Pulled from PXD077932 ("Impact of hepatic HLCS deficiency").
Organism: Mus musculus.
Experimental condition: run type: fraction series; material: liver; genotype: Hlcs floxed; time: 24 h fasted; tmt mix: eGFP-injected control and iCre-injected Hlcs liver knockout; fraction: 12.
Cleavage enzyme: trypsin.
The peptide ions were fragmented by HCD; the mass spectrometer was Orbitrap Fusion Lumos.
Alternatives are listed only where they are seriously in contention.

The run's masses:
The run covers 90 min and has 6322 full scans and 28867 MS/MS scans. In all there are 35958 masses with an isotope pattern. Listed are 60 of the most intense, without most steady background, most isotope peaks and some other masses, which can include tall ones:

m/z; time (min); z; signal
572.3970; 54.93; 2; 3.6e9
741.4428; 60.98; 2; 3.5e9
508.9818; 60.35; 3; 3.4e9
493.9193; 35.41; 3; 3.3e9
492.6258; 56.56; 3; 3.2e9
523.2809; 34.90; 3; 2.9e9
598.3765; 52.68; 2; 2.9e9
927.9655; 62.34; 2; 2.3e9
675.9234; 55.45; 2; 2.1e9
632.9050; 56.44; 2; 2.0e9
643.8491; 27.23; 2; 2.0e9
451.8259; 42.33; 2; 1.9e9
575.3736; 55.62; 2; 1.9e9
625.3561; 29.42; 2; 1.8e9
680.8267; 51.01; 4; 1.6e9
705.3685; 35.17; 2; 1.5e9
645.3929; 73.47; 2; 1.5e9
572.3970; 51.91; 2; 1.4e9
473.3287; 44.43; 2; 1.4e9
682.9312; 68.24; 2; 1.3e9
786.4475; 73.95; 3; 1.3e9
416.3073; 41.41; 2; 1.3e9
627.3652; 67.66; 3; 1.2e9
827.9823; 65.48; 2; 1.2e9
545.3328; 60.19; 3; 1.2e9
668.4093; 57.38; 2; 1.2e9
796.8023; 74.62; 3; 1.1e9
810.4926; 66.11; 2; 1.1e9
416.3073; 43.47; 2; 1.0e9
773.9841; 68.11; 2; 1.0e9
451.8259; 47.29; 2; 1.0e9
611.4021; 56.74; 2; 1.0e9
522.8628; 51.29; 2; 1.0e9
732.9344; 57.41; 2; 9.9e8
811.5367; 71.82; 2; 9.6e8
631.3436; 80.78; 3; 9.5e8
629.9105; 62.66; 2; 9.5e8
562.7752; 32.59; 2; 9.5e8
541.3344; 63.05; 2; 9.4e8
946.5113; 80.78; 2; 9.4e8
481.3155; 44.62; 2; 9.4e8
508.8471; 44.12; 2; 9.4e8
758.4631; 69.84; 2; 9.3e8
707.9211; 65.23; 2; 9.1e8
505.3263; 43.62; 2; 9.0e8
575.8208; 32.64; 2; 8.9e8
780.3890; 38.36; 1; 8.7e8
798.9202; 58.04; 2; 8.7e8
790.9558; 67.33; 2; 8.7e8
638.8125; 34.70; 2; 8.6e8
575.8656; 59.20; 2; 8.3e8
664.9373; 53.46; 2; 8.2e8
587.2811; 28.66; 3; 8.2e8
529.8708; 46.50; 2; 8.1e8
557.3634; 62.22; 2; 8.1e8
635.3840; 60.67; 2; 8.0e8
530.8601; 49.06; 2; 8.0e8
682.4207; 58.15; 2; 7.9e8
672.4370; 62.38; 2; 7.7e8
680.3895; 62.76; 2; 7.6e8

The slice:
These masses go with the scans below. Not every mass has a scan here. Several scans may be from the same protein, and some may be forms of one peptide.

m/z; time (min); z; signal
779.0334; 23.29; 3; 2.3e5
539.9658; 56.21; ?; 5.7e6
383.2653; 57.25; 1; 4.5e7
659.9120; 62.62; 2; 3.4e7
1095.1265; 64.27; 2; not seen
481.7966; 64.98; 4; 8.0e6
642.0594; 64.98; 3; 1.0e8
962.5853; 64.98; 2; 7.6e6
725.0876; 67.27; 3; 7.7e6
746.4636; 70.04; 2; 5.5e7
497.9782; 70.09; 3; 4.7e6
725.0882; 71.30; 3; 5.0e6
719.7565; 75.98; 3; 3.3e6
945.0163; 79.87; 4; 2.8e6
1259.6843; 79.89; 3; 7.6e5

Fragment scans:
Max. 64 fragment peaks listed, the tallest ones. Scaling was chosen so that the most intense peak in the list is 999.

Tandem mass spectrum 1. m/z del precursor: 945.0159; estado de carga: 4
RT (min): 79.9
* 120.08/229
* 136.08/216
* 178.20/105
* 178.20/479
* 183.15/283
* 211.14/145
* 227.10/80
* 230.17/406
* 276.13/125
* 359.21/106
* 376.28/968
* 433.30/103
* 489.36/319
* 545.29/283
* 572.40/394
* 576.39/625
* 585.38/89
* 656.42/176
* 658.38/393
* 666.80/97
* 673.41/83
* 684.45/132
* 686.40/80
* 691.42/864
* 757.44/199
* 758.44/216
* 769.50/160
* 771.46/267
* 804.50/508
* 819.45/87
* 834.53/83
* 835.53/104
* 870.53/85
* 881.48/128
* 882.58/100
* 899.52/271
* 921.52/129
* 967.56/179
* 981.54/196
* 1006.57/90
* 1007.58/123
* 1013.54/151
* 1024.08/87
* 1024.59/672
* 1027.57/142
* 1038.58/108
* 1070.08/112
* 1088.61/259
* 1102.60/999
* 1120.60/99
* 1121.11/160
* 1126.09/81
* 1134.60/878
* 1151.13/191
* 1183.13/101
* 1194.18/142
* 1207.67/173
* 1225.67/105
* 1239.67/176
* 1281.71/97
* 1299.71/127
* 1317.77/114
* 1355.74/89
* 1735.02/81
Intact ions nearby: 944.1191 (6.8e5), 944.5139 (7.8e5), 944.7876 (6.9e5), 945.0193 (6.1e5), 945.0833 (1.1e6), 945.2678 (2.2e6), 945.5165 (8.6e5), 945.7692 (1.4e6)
Likeliest peptide: (tmt)-WELLQQM(ox)NVGTRPINLEPIFQGYIDSLK(tmt)
P(correct): 98%
Protein: Keratin, type II cytoskeletal 2 epidermal (KRT2, P35908, Homo sapiens) (or a close relative), a common contaminant
Peak identities: 120.08 is immonium F; 136.08 is immonium Y; 183.15 is internal PI-CO; 211.14 is internal PI; 227.10 is internal EP; 230.17 is whole tag; 276.13 is internal FQ; 376.28 is y1; 489.36 is y2; 545.29 is b2; 576.39 is y3; 658.38 is b3; 673.41 is y4-H2O; 691.42 is y4; 771.46 is b4; 804.50 is y5; 899.52 is b5; 967.56 is y6; 981.54 is y15-NH3 2+; 1006.57 is y7-H2O; 1013.54 is b15 2+; 1024.59 is y7; 1027.57 is b6; 1038.58 is y16 2+; 1070.08 is b16 2+; 1126.09 is b17-NH3 2+; 1134.60 is b17 2+; 1183.13 is b18 2+; 1239.67 is b19 2+; 1281.71 is y9-H2O; 1299.71 is y9

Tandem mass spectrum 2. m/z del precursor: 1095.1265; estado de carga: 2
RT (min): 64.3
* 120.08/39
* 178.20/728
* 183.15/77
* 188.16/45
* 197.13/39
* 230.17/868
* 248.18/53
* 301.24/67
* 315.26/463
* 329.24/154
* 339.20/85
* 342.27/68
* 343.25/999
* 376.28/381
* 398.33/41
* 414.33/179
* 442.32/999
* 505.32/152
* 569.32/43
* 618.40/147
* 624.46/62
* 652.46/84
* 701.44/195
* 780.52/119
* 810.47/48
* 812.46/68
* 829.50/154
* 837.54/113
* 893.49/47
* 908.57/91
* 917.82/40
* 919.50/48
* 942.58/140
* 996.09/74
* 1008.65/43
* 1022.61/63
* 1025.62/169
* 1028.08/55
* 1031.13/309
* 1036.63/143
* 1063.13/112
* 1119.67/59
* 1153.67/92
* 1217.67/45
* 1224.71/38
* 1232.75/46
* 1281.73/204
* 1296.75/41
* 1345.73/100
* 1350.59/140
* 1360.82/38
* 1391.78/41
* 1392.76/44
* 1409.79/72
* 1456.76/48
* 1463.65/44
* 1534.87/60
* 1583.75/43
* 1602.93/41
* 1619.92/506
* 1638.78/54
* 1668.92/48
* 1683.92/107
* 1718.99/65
Likeliest peptide: (tmt)-IVPLQGAQM(ox)LQM(ox)LEK(tmt)
P(correct): 99%
Protein: Glycine N-acyltransferase (Glyat, Q91XE0)
Peak identities: 197.13 is internal VP; 230.17 is whole tag; 315.26 is a1; 339.20 is internal PLQ; 343.25 is b1; 376.28 is y1; 414.33 is a2; 442.32 is b2; 505.32 is y2; 618.40 is y3; 624.46 is a4; 652.46 is b4; 701.44 is y4-CH4SO; 780.52 is b5; 829.50 is y5-CH4SO; 837.54 is b6; 893.49 is y5; 908.57 is b7; 942.58 is y6-CH4SO; 1036.63 is b8; 1063.13 is parent-CH4SO 2+; 1119.67 is b9-CH4SO; 1217.67 is y8-CH4SO; 1232.75 is b10-CH4SO; 1296.75 is b10; 1345.73 is y10-CH4SO; 1683.92 is y13-CH4SO

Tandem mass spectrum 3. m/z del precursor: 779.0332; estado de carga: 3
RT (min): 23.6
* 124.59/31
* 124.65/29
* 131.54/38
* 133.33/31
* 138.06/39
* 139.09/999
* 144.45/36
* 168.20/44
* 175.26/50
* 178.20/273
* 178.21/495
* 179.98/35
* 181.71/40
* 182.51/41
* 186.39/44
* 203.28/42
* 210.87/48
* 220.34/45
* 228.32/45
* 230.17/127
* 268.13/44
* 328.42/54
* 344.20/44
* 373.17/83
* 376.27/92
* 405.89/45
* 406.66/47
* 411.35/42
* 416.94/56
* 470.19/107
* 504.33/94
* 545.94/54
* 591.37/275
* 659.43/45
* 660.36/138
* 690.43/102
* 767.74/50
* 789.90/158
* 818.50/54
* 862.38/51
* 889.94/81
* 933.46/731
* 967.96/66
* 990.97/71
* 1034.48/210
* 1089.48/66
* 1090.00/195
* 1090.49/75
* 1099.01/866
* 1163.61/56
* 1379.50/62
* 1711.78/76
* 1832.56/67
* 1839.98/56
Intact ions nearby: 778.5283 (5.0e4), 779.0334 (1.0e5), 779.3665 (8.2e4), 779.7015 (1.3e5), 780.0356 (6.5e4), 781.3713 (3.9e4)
Likeliest peptide: (ac)-PESNSAEGSDRSEEQVSGAK(tmt)
P(correct): 99%
Protein: 2-hydroxyacyl-CoA lyase 1 (Hacl1, Q9QXE0)
Peak identities: 230.17 is whole tag; 376.27 is y1; 470.19 is b4; 504.33 is y3; 591.37 is y4; 660.36 is y10 2+; 690.43 is y5; 789.90 is y13 2+; 818.50 is y6; 889.94 is y15 2+; 933.46 is y16 2+; 1090.00 is y19-NH3 2+; 1163.61 is y9

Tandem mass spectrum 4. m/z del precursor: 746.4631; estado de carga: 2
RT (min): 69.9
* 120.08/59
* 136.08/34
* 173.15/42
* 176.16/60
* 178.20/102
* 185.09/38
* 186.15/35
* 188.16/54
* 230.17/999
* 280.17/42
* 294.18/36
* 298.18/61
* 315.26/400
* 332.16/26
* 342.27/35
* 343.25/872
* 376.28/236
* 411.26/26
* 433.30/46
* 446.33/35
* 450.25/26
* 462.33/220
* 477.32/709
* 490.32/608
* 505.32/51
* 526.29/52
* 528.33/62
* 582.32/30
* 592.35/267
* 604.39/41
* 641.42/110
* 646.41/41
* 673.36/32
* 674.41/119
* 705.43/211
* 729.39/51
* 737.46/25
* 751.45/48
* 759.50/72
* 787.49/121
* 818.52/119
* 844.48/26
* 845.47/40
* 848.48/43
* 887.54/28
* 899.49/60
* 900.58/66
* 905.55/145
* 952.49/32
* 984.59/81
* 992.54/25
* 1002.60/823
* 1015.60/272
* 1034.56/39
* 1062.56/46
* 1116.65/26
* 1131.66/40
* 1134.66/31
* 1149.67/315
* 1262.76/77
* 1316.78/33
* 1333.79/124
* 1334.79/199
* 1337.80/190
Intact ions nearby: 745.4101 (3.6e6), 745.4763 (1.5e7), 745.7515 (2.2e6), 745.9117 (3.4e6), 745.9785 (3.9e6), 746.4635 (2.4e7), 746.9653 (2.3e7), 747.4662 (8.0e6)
Likeliest peptide: (tmt)-LFPSLLDTK(tmt)
P(correct): 99%
Protein: Glycine N-acyltransferase (Glyat, Q91XE0)
Peak identities: 120.08 is immonium F; 185.09 is internal PS; 230.17 is whole tag; 280.17 is internal PSL-H2O; 298.18 is internal PSL; 315.26 is a1; 332.16 is internal FPS; 343.25 is b1; 376.28 is y1; 411.26 is internal PSLL; 462.33 is a2; 477.32 is y2; 490.32 is b2; 526.29 is internal PSLLD; 592.35 is y3; 646.41 is a4; 674.41 is b4; 705.43 is y4; 737.46 is parent-H2O 2+; 759.50 is a5; 787.49 is b5; 818.52 is y5; 887.54 is y6-H2O; 900.58 is b6; 905.55 is y6; 984.59 is y7-H2O; 1002.60 is y7; 1015.60 is b7; 1116.65 is b8; 1131.66 is y8-H2O; 1149.67 is y8

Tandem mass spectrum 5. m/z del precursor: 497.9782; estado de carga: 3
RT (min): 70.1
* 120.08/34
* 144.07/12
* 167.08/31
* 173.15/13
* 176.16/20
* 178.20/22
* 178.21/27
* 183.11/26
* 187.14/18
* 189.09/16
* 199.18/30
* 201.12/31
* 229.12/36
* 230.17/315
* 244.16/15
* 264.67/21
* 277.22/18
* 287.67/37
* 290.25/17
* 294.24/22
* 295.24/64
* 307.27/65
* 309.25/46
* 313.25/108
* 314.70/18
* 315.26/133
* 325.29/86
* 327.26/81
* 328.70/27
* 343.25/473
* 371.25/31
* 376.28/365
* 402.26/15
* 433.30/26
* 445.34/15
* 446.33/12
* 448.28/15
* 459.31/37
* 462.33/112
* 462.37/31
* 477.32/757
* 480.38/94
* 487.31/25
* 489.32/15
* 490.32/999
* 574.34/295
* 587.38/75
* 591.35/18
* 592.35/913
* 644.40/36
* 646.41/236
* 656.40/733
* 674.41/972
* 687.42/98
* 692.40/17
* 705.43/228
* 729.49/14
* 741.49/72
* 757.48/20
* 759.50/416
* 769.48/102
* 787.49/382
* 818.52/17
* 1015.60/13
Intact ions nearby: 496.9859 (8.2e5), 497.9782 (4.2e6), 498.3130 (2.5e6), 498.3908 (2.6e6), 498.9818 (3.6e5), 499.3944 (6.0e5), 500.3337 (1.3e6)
The same neutral mass as scan 4, at another charge and at about the same time. Recurring here: scan 4's b4, b5, b7, y1, y2, y3, y4 and y5.
Likeliest peptide: (tmt)-LFPSLLDTK(tmt)
P(correct): 99%
Protein: Glycine N-acyltransferase (Glyat, Q91XE0)
Peak identities: 120.08 is immonium F; 183.11 is internal SL-H2O; 201.12 is internal SL; 229.12 is internal LD; 230.17 is whole tag; 287.67 is y3-H2O 2+; 315.26 is a1; 343.25 is b1; 376.28 is y1; 459.31 is y2-H2O; 462.33 is a2; 477.32 is y2; 490.32 is b2; 574.34 is y3-H2O; 587.38 is b3; 592.35 is y3; 646.41 is a4; 656.40 is b4-H2O; 674.41 is b4; 687.42 is y4-H2O; 705.43 is y4; 759.50 is a5; 769.48 is b5-H2O; 787.49 is b5; 818.52 is y5; 1015.60 is b7

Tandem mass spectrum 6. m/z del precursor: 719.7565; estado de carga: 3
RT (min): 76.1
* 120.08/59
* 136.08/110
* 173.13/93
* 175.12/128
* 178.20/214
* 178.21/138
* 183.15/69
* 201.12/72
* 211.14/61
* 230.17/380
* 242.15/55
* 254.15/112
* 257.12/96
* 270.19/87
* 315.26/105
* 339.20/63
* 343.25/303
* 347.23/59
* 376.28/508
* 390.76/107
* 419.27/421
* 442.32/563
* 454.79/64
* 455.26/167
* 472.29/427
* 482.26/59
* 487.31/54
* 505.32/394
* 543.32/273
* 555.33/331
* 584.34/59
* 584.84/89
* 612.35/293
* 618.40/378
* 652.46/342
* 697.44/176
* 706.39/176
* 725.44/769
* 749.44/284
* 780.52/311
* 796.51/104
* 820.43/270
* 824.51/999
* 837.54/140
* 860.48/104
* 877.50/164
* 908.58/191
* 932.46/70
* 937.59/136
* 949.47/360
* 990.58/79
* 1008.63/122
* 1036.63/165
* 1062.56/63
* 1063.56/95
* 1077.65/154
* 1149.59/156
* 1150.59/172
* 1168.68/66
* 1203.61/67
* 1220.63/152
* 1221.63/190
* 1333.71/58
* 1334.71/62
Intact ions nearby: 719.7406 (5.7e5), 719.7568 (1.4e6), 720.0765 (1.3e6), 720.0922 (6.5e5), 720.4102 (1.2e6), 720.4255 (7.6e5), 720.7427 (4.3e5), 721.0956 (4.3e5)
Relative to scan 2, the neutral mass is about 31.99 Da lighter. The peaks in common include that scan's b4, b5, b6, b7, b8, y1, y2 and y3.
Likeliest peptide: (tmt)-IVPLQGAQMLQMLEK(tmt)
P(correct): 99%
Protein: Glycine N-acyltransferase (Glyat, Q91XE0)
Peak identities: 230.17 is whole tag; 257.12 is internal QGA; 315.26 is a1; 339.20 is internal PLQ; 343.25 is b1; 376.28 is y1; 442.32 is b2; 487.31 is y2-H2O; 505.32 is y2; 618.40 is y3; 652.46 is b4; 749.44 is y4; 780.52 is b5; 837.54 is b6; 860.48 is y5-NH3; 877.50 is y5; 908.58 is b7; 990.58 is y6; 1036.63 is b8

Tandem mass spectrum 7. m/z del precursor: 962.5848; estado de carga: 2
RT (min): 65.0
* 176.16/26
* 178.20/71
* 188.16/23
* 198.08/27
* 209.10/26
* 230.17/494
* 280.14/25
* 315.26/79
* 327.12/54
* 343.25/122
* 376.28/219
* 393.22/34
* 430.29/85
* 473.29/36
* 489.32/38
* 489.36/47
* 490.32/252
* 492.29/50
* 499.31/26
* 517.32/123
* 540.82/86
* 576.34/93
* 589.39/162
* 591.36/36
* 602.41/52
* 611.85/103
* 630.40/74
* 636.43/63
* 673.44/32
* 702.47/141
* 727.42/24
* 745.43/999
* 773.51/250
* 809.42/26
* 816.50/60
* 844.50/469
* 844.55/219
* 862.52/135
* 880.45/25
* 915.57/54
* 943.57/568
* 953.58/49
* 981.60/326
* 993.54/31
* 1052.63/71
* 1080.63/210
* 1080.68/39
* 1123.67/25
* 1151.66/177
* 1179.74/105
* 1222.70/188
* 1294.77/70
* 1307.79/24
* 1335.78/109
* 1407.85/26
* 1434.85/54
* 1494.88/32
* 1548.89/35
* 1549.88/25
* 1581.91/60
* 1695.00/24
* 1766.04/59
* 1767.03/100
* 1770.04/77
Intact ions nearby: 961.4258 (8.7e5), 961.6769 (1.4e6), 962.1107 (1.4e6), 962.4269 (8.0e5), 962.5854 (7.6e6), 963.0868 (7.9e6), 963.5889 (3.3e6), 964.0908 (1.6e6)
Likeliest peptide: (tmt)-LSSLDVVHAALVNK(tmt)
P(correct): 99%
Protein: Glycine N-acyltransferase (Glyat, Q91XE0)
Peak identities: 209.10 is internal HA; 230.17 is whole tag; 280.14 is internal HAA; 315.26 is a1; 343.25 is b1; 376.28 is y1; 393.22 is internal HAAL; 430.29 is b2; 473.29 is y2-NH3; 489.32 is a3; 490.32 is y2; 499.31 is b3-H2O; 517.32 is b3; 540.82 is b8 2+; 576.34 is b9 2+; 589.39 is y3; 602.41 is a4; 611.85 is b10 2+; 630.40 is b4; 702.47 is y4; 727.42 is b5-H2O; 745.43 is b5; 773.51 is y5; 816.50 is a6; 844.50 is b6; 844.55 is y6; 915.57 is a7; 943.57 is b7; 953.58 is parent-H2O 2+; 981.60 is y7; 1052.63 is a8; 1080.63 is b8; 1123.67 is a9; 1151.66 is b9; 1179.74 is y9; 1222.70 is b10; 1294.77 is y10; 1307.79 is a11; 1335.78 is b11; 1407.85 is y11; 1434.85 is b12; 1494.88 is y12; 1548.89 is b13; 1581.91 is y13

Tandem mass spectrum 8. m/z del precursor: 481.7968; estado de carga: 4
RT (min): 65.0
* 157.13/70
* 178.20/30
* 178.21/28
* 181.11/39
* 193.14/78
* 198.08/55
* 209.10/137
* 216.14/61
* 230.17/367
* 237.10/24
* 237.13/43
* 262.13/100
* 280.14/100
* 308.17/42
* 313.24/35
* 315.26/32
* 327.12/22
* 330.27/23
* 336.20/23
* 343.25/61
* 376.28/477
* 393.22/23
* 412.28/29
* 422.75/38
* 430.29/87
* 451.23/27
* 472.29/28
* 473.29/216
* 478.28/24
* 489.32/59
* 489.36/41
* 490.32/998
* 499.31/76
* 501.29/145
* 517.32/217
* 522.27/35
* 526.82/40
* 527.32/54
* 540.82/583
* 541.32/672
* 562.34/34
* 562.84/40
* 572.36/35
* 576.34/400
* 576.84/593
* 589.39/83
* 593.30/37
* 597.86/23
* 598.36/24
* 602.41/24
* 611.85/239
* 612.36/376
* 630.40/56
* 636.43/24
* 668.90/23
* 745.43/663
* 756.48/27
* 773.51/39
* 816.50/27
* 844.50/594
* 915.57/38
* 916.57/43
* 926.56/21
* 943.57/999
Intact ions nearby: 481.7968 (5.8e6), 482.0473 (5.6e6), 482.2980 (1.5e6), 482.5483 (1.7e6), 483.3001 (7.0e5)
Same neutral mass as scan 7, in a different charge state and at about the same time. The peaks in common include scan 7's b7, b8 2+, b9 2+, b10 2+, y1, y2, y3 and y5.
Likeliest peptide: (tmt)-LSSLDVVHAALVNK(tmt)
P(correct): 99%
Protein: Glycine N-acyltransferase (Glyat, Q91XE0)
Peak identities: 181.11 is internal HA-CO; 209.10 is internal HA; 230.17 is whole tag; 237.13 is internal VH; 280.14 is internal HAA; 308.17 is internal VHA; 315.26 is a1; 336.20 is internal VVH; 343.25 is b1; 376.28 is y1; 393.22 is internal HAAL; 412.28 is b2-H2O; 430.29 is b2; 451.23 is internal DVVH; 473.29 is y2-NH3; 489.32 is a3; 490.32 is y2; 499.31 is b3-H2O; 517.32 is b3; 540.82 is b8 2+; 541.32 is b8 2+ isotope; 572.36 is y3-NH3; 576.34 is b9 2+; 589.39 is y3; 602.41 is a4; 611.85 is b10 2+; 630.40 is b4; 745.43 is b5; 756.48 is y5-NH3; 773.51 is y5; 816.50 is a6; 844.50 is b6; 915.57 is a7; 916.57 is a7 isotope; 943.57 is b7

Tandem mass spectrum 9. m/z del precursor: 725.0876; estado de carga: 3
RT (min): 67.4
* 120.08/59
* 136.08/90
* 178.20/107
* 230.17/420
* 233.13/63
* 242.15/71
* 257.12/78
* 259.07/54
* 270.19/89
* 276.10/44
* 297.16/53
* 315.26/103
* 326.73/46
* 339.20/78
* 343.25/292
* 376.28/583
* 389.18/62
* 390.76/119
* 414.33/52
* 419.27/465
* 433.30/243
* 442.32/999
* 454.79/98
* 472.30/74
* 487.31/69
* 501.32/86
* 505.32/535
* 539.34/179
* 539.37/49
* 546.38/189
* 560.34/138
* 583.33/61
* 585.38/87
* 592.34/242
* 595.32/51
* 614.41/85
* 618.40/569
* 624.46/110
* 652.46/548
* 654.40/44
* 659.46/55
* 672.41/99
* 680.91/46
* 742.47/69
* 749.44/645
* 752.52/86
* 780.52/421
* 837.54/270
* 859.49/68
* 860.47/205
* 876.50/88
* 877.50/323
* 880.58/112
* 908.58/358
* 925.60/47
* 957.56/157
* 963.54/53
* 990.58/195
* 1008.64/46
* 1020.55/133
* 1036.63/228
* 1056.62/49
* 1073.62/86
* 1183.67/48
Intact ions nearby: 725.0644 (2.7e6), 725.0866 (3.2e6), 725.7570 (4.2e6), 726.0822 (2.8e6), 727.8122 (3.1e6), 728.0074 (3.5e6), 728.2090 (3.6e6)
Compared with scan 2, this peptide measures about 16.00 Da lighter. Shared peaks include that scan's b4, b5, b6, b7, b8, y1, y2 and y3. Moved by the same mass: that scan's y5 to 877.50.
Likeliest peptide: (tmt)-IVPLQGAQM(ox)LQMLEK(tmt)
P(correct): 99%
Protein: Glycine N-acyltransferase (Glyat, Q91XE0)
Peak identities: 230.17 is whole tag; 242.15 is internal LQ; 257.12 is internal QGA; 276.10 is internal QM(ox); 315.26 is a1; 339.20 is internal PLQ; 343.25 is b1; 376.28 is y1; 389.18 is internal QM(ox)L; 414.33 is a2; 442.32 is b2; 487.31 is y2-H2O; 505.32 is y2; 539.37 is b3; 595.32 is internal PLQGAQ; 618.40 is y3; 624.46 is a4; 652.46 is b4; 749.44 is y4; 752.52 is a5; 780.52 is b5; 837.54 is b6; 859.49 is y5-H2O; 860.47 is y5-NH3; 877.50 is y5; 880.58 is a7; 908.58 is b7; 990.58 is y6; 1008.64 is a8; 1036.63 is b8; 1073.62 is y7-CH4SO; 1183.67 is b9

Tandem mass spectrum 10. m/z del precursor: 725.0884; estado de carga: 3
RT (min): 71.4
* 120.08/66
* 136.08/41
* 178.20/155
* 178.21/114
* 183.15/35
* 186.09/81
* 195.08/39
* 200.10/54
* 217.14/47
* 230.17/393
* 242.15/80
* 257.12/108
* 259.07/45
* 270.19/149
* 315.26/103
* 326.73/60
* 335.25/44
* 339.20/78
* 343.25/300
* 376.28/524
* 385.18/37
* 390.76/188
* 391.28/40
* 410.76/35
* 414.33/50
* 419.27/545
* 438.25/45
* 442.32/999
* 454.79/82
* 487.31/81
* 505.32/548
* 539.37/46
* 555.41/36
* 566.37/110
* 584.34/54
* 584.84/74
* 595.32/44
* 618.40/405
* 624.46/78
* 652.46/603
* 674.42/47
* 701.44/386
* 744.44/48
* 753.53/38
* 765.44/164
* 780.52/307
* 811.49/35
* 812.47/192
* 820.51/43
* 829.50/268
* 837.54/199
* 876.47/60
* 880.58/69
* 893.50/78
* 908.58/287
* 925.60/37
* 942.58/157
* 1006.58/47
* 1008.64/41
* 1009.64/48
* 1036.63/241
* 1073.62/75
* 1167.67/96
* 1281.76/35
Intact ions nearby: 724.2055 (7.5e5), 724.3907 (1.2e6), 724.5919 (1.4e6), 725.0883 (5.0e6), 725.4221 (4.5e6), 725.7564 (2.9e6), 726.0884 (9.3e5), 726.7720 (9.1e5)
Same precursor as scan 9, but 4 min later. A modification may sit on another residue here, which would move the fragments between the two sites. The peaks in common include scan 9's b4, b5, b6, b7, b8, y1, y2 and y3.
Likeliest peptide: (tmt)-IVPLQGAQMLQM(ox)LEK(tmt)
P(correct): 99%
Protein: Glycine N-acyltransferase (Glyat, Q91XE0)
Peak identities: 186.09 is internal QG; 200.10 is internal AQ; 230.17 is whole tag; 242.15 is internal LQ; 257.12 is internal QGA; 315.26 is a1; 339.20 is internal PLQ; 343.25 is b1; 376.28 is y1; 385.18 is internal QGAQ; 414.33 is a2; 438.25 is y5-H2O 2+; 442.32 is b2; 487.31 is y2-H2O; 505.32 is y2; 539.37 is b3; 595.32 is internal PLQGAQ; 618.40 is y3; 624.46 is a4; 652.46 is b4; 701.44 is y4-CH4SO; 765.44 is y4; 780.52 is b5; 820.51 is b6-NH3; 829.50 is y5-CH4SO; 837.54 is b6; 876.47 is y5-NH3; 880.58 is a7; 893.50 is y5; 908.58 is b7; 942.58 is y6-CH4SO; 1006.58 is y6; 1008.64 is a8; 1009.64 is a8 isotope; 1036.63 is b8; 1073.62 is y7-CH4SO; 1167.67 is b9

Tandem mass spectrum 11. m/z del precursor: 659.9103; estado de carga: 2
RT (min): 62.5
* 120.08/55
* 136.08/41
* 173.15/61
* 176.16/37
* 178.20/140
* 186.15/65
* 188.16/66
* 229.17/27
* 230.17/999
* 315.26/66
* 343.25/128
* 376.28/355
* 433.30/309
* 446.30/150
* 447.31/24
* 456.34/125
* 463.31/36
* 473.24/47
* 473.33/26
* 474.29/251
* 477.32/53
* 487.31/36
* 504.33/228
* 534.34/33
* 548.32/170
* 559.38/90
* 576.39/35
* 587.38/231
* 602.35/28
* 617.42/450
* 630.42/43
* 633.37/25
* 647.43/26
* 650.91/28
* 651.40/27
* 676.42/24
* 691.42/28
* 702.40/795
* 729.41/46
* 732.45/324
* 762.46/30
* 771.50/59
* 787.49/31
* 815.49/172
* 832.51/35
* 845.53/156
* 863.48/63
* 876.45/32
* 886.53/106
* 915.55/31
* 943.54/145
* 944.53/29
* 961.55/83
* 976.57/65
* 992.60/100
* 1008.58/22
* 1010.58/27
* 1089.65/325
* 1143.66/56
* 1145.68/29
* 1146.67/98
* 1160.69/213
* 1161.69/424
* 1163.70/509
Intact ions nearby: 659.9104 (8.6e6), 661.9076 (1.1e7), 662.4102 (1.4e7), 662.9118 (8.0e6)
Likeliest peptide: (tmt)-PFLDIQK(tmt)
P(correct): 99%
Protein: NADH dehydrogenase [ubiquinone] iron-sulfur protein 5 (Ndufs5, Q99LY9)
Peak identities: 120.08 is immonium F; 230.17 is whole tag; 376.28 is y1; 446.30 is a2; 474.29 is b2; 487.31 is y2-NH3; 504.33 is y2; 559.38 is a3; 587.38 is b3; 617.42 is y3; 650.91 is parent-H2O 2+; 651.40 is parent-NH3 2+; 702.40 is b4; 732.45 is y4; 787.49 is a5; 815.49 is b5; 845.53 is y5; 915.55 is a6; 943.54 is b6; 992.60 is y6

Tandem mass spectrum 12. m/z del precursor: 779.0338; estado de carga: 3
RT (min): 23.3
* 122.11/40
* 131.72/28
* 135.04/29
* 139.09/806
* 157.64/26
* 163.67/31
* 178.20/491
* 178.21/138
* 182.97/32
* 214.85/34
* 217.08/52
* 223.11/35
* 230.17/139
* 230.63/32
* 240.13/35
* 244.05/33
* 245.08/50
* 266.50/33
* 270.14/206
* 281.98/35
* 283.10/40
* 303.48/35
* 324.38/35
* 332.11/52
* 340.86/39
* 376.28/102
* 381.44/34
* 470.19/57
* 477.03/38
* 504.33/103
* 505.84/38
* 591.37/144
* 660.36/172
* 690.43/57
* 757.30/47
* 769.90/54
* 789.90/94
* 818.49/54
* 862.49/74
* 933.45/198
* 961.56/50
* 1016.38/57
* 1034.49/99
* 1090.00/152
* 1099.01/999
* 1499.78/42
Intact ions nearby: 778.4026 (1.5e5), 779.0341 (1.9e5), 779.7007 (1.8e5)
The same precursor as scan 3 and at about the same time. Recurring here: scan 3's y1, y3, y4, y5, y6, y10 2+, y13 2+ and y16 2+.
Likeliest peptide: (ac)-PESNSAEGSDRSEEQVSGAK(tmt)
P(correct): 90%
Protein: 2-hydroxyacyl-CoA lyase 1 (Hacl1, Q9QXE0)
Peak identities: 230.17 is whole tag; 376.28 is y1; 470.19 is b4; 504.33 is y3; 591.37 is y4; 660.36 is y10 2+; 690.43 is y5; 757.30 is b7; 789.90 is y13 2+; 818.49 is y6; 933.45 is y16 2+; 1016.38 is b10; 1090.00 is y19-NH3 2+

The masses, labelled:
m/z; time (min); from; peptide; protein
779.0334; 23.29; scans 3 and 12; (ac)-PESNSAEGSDRSEEQVSGAK(tmt); Hacl1
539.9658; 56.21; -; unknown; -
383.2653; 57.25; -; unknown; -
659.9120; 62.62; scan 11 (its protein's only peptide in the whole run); (tmt)-PFLDIQK(tmt); Ndufs5 (rests on one peptide)
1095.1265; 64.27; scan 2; (tmt)-IVPLQGAQM(ox)LQM(ox)LEK(tmt); Glyat
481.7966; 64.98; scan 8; (tmt)-LSSLDVVHAALVNK(tmt); Glyat
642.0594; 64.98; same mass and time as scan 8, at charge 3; (tmt)-LSSLDVVHAALVNK(tmt); Glyat
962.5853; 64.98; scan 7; (tmt)-LSSLDVVHAALVNK(tmt); Glyat
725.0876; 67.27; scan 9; (tmt)-IVPLQGAQM(ox)LQMLEK(tmt); Glyat
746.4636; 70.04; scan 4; (tmt)-LFPSLLDTK(tmt); Glyat
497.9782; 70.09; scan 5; (tmt)-LFPSLLDTK(tmt); Glyat
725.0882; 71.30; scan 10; (tmt)-IVPLQGAQMLQM(ox)LEK(tmt); Glyat
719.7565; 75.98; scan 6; (tmt)-IVPLQGAQMLQMLEK(tmt); Glyat
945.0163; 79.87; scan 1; (tmt)-WELLQQM(ox)NVGTRPINLEPIFQGYIDSLK(tmt); KRT2 of Homo sapiens (or a close relative), a contaminant
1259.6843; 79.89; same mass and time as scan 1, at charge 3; (tmt)-WELLQQM(ox)NVGTRPINLEPIFQGYIDSLK(tmt); KRT2 of Homo sapiens (or a close relative), a contaminant

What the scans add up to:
- Scans 2, 4, 5, 6, 7, 8, 9 and 10: 3 peptides of Glycine N-acyltransferase (Glyat, Q91XE0). These scans cover residues 2-16, 143-151 and 170-183 of its 296 residues.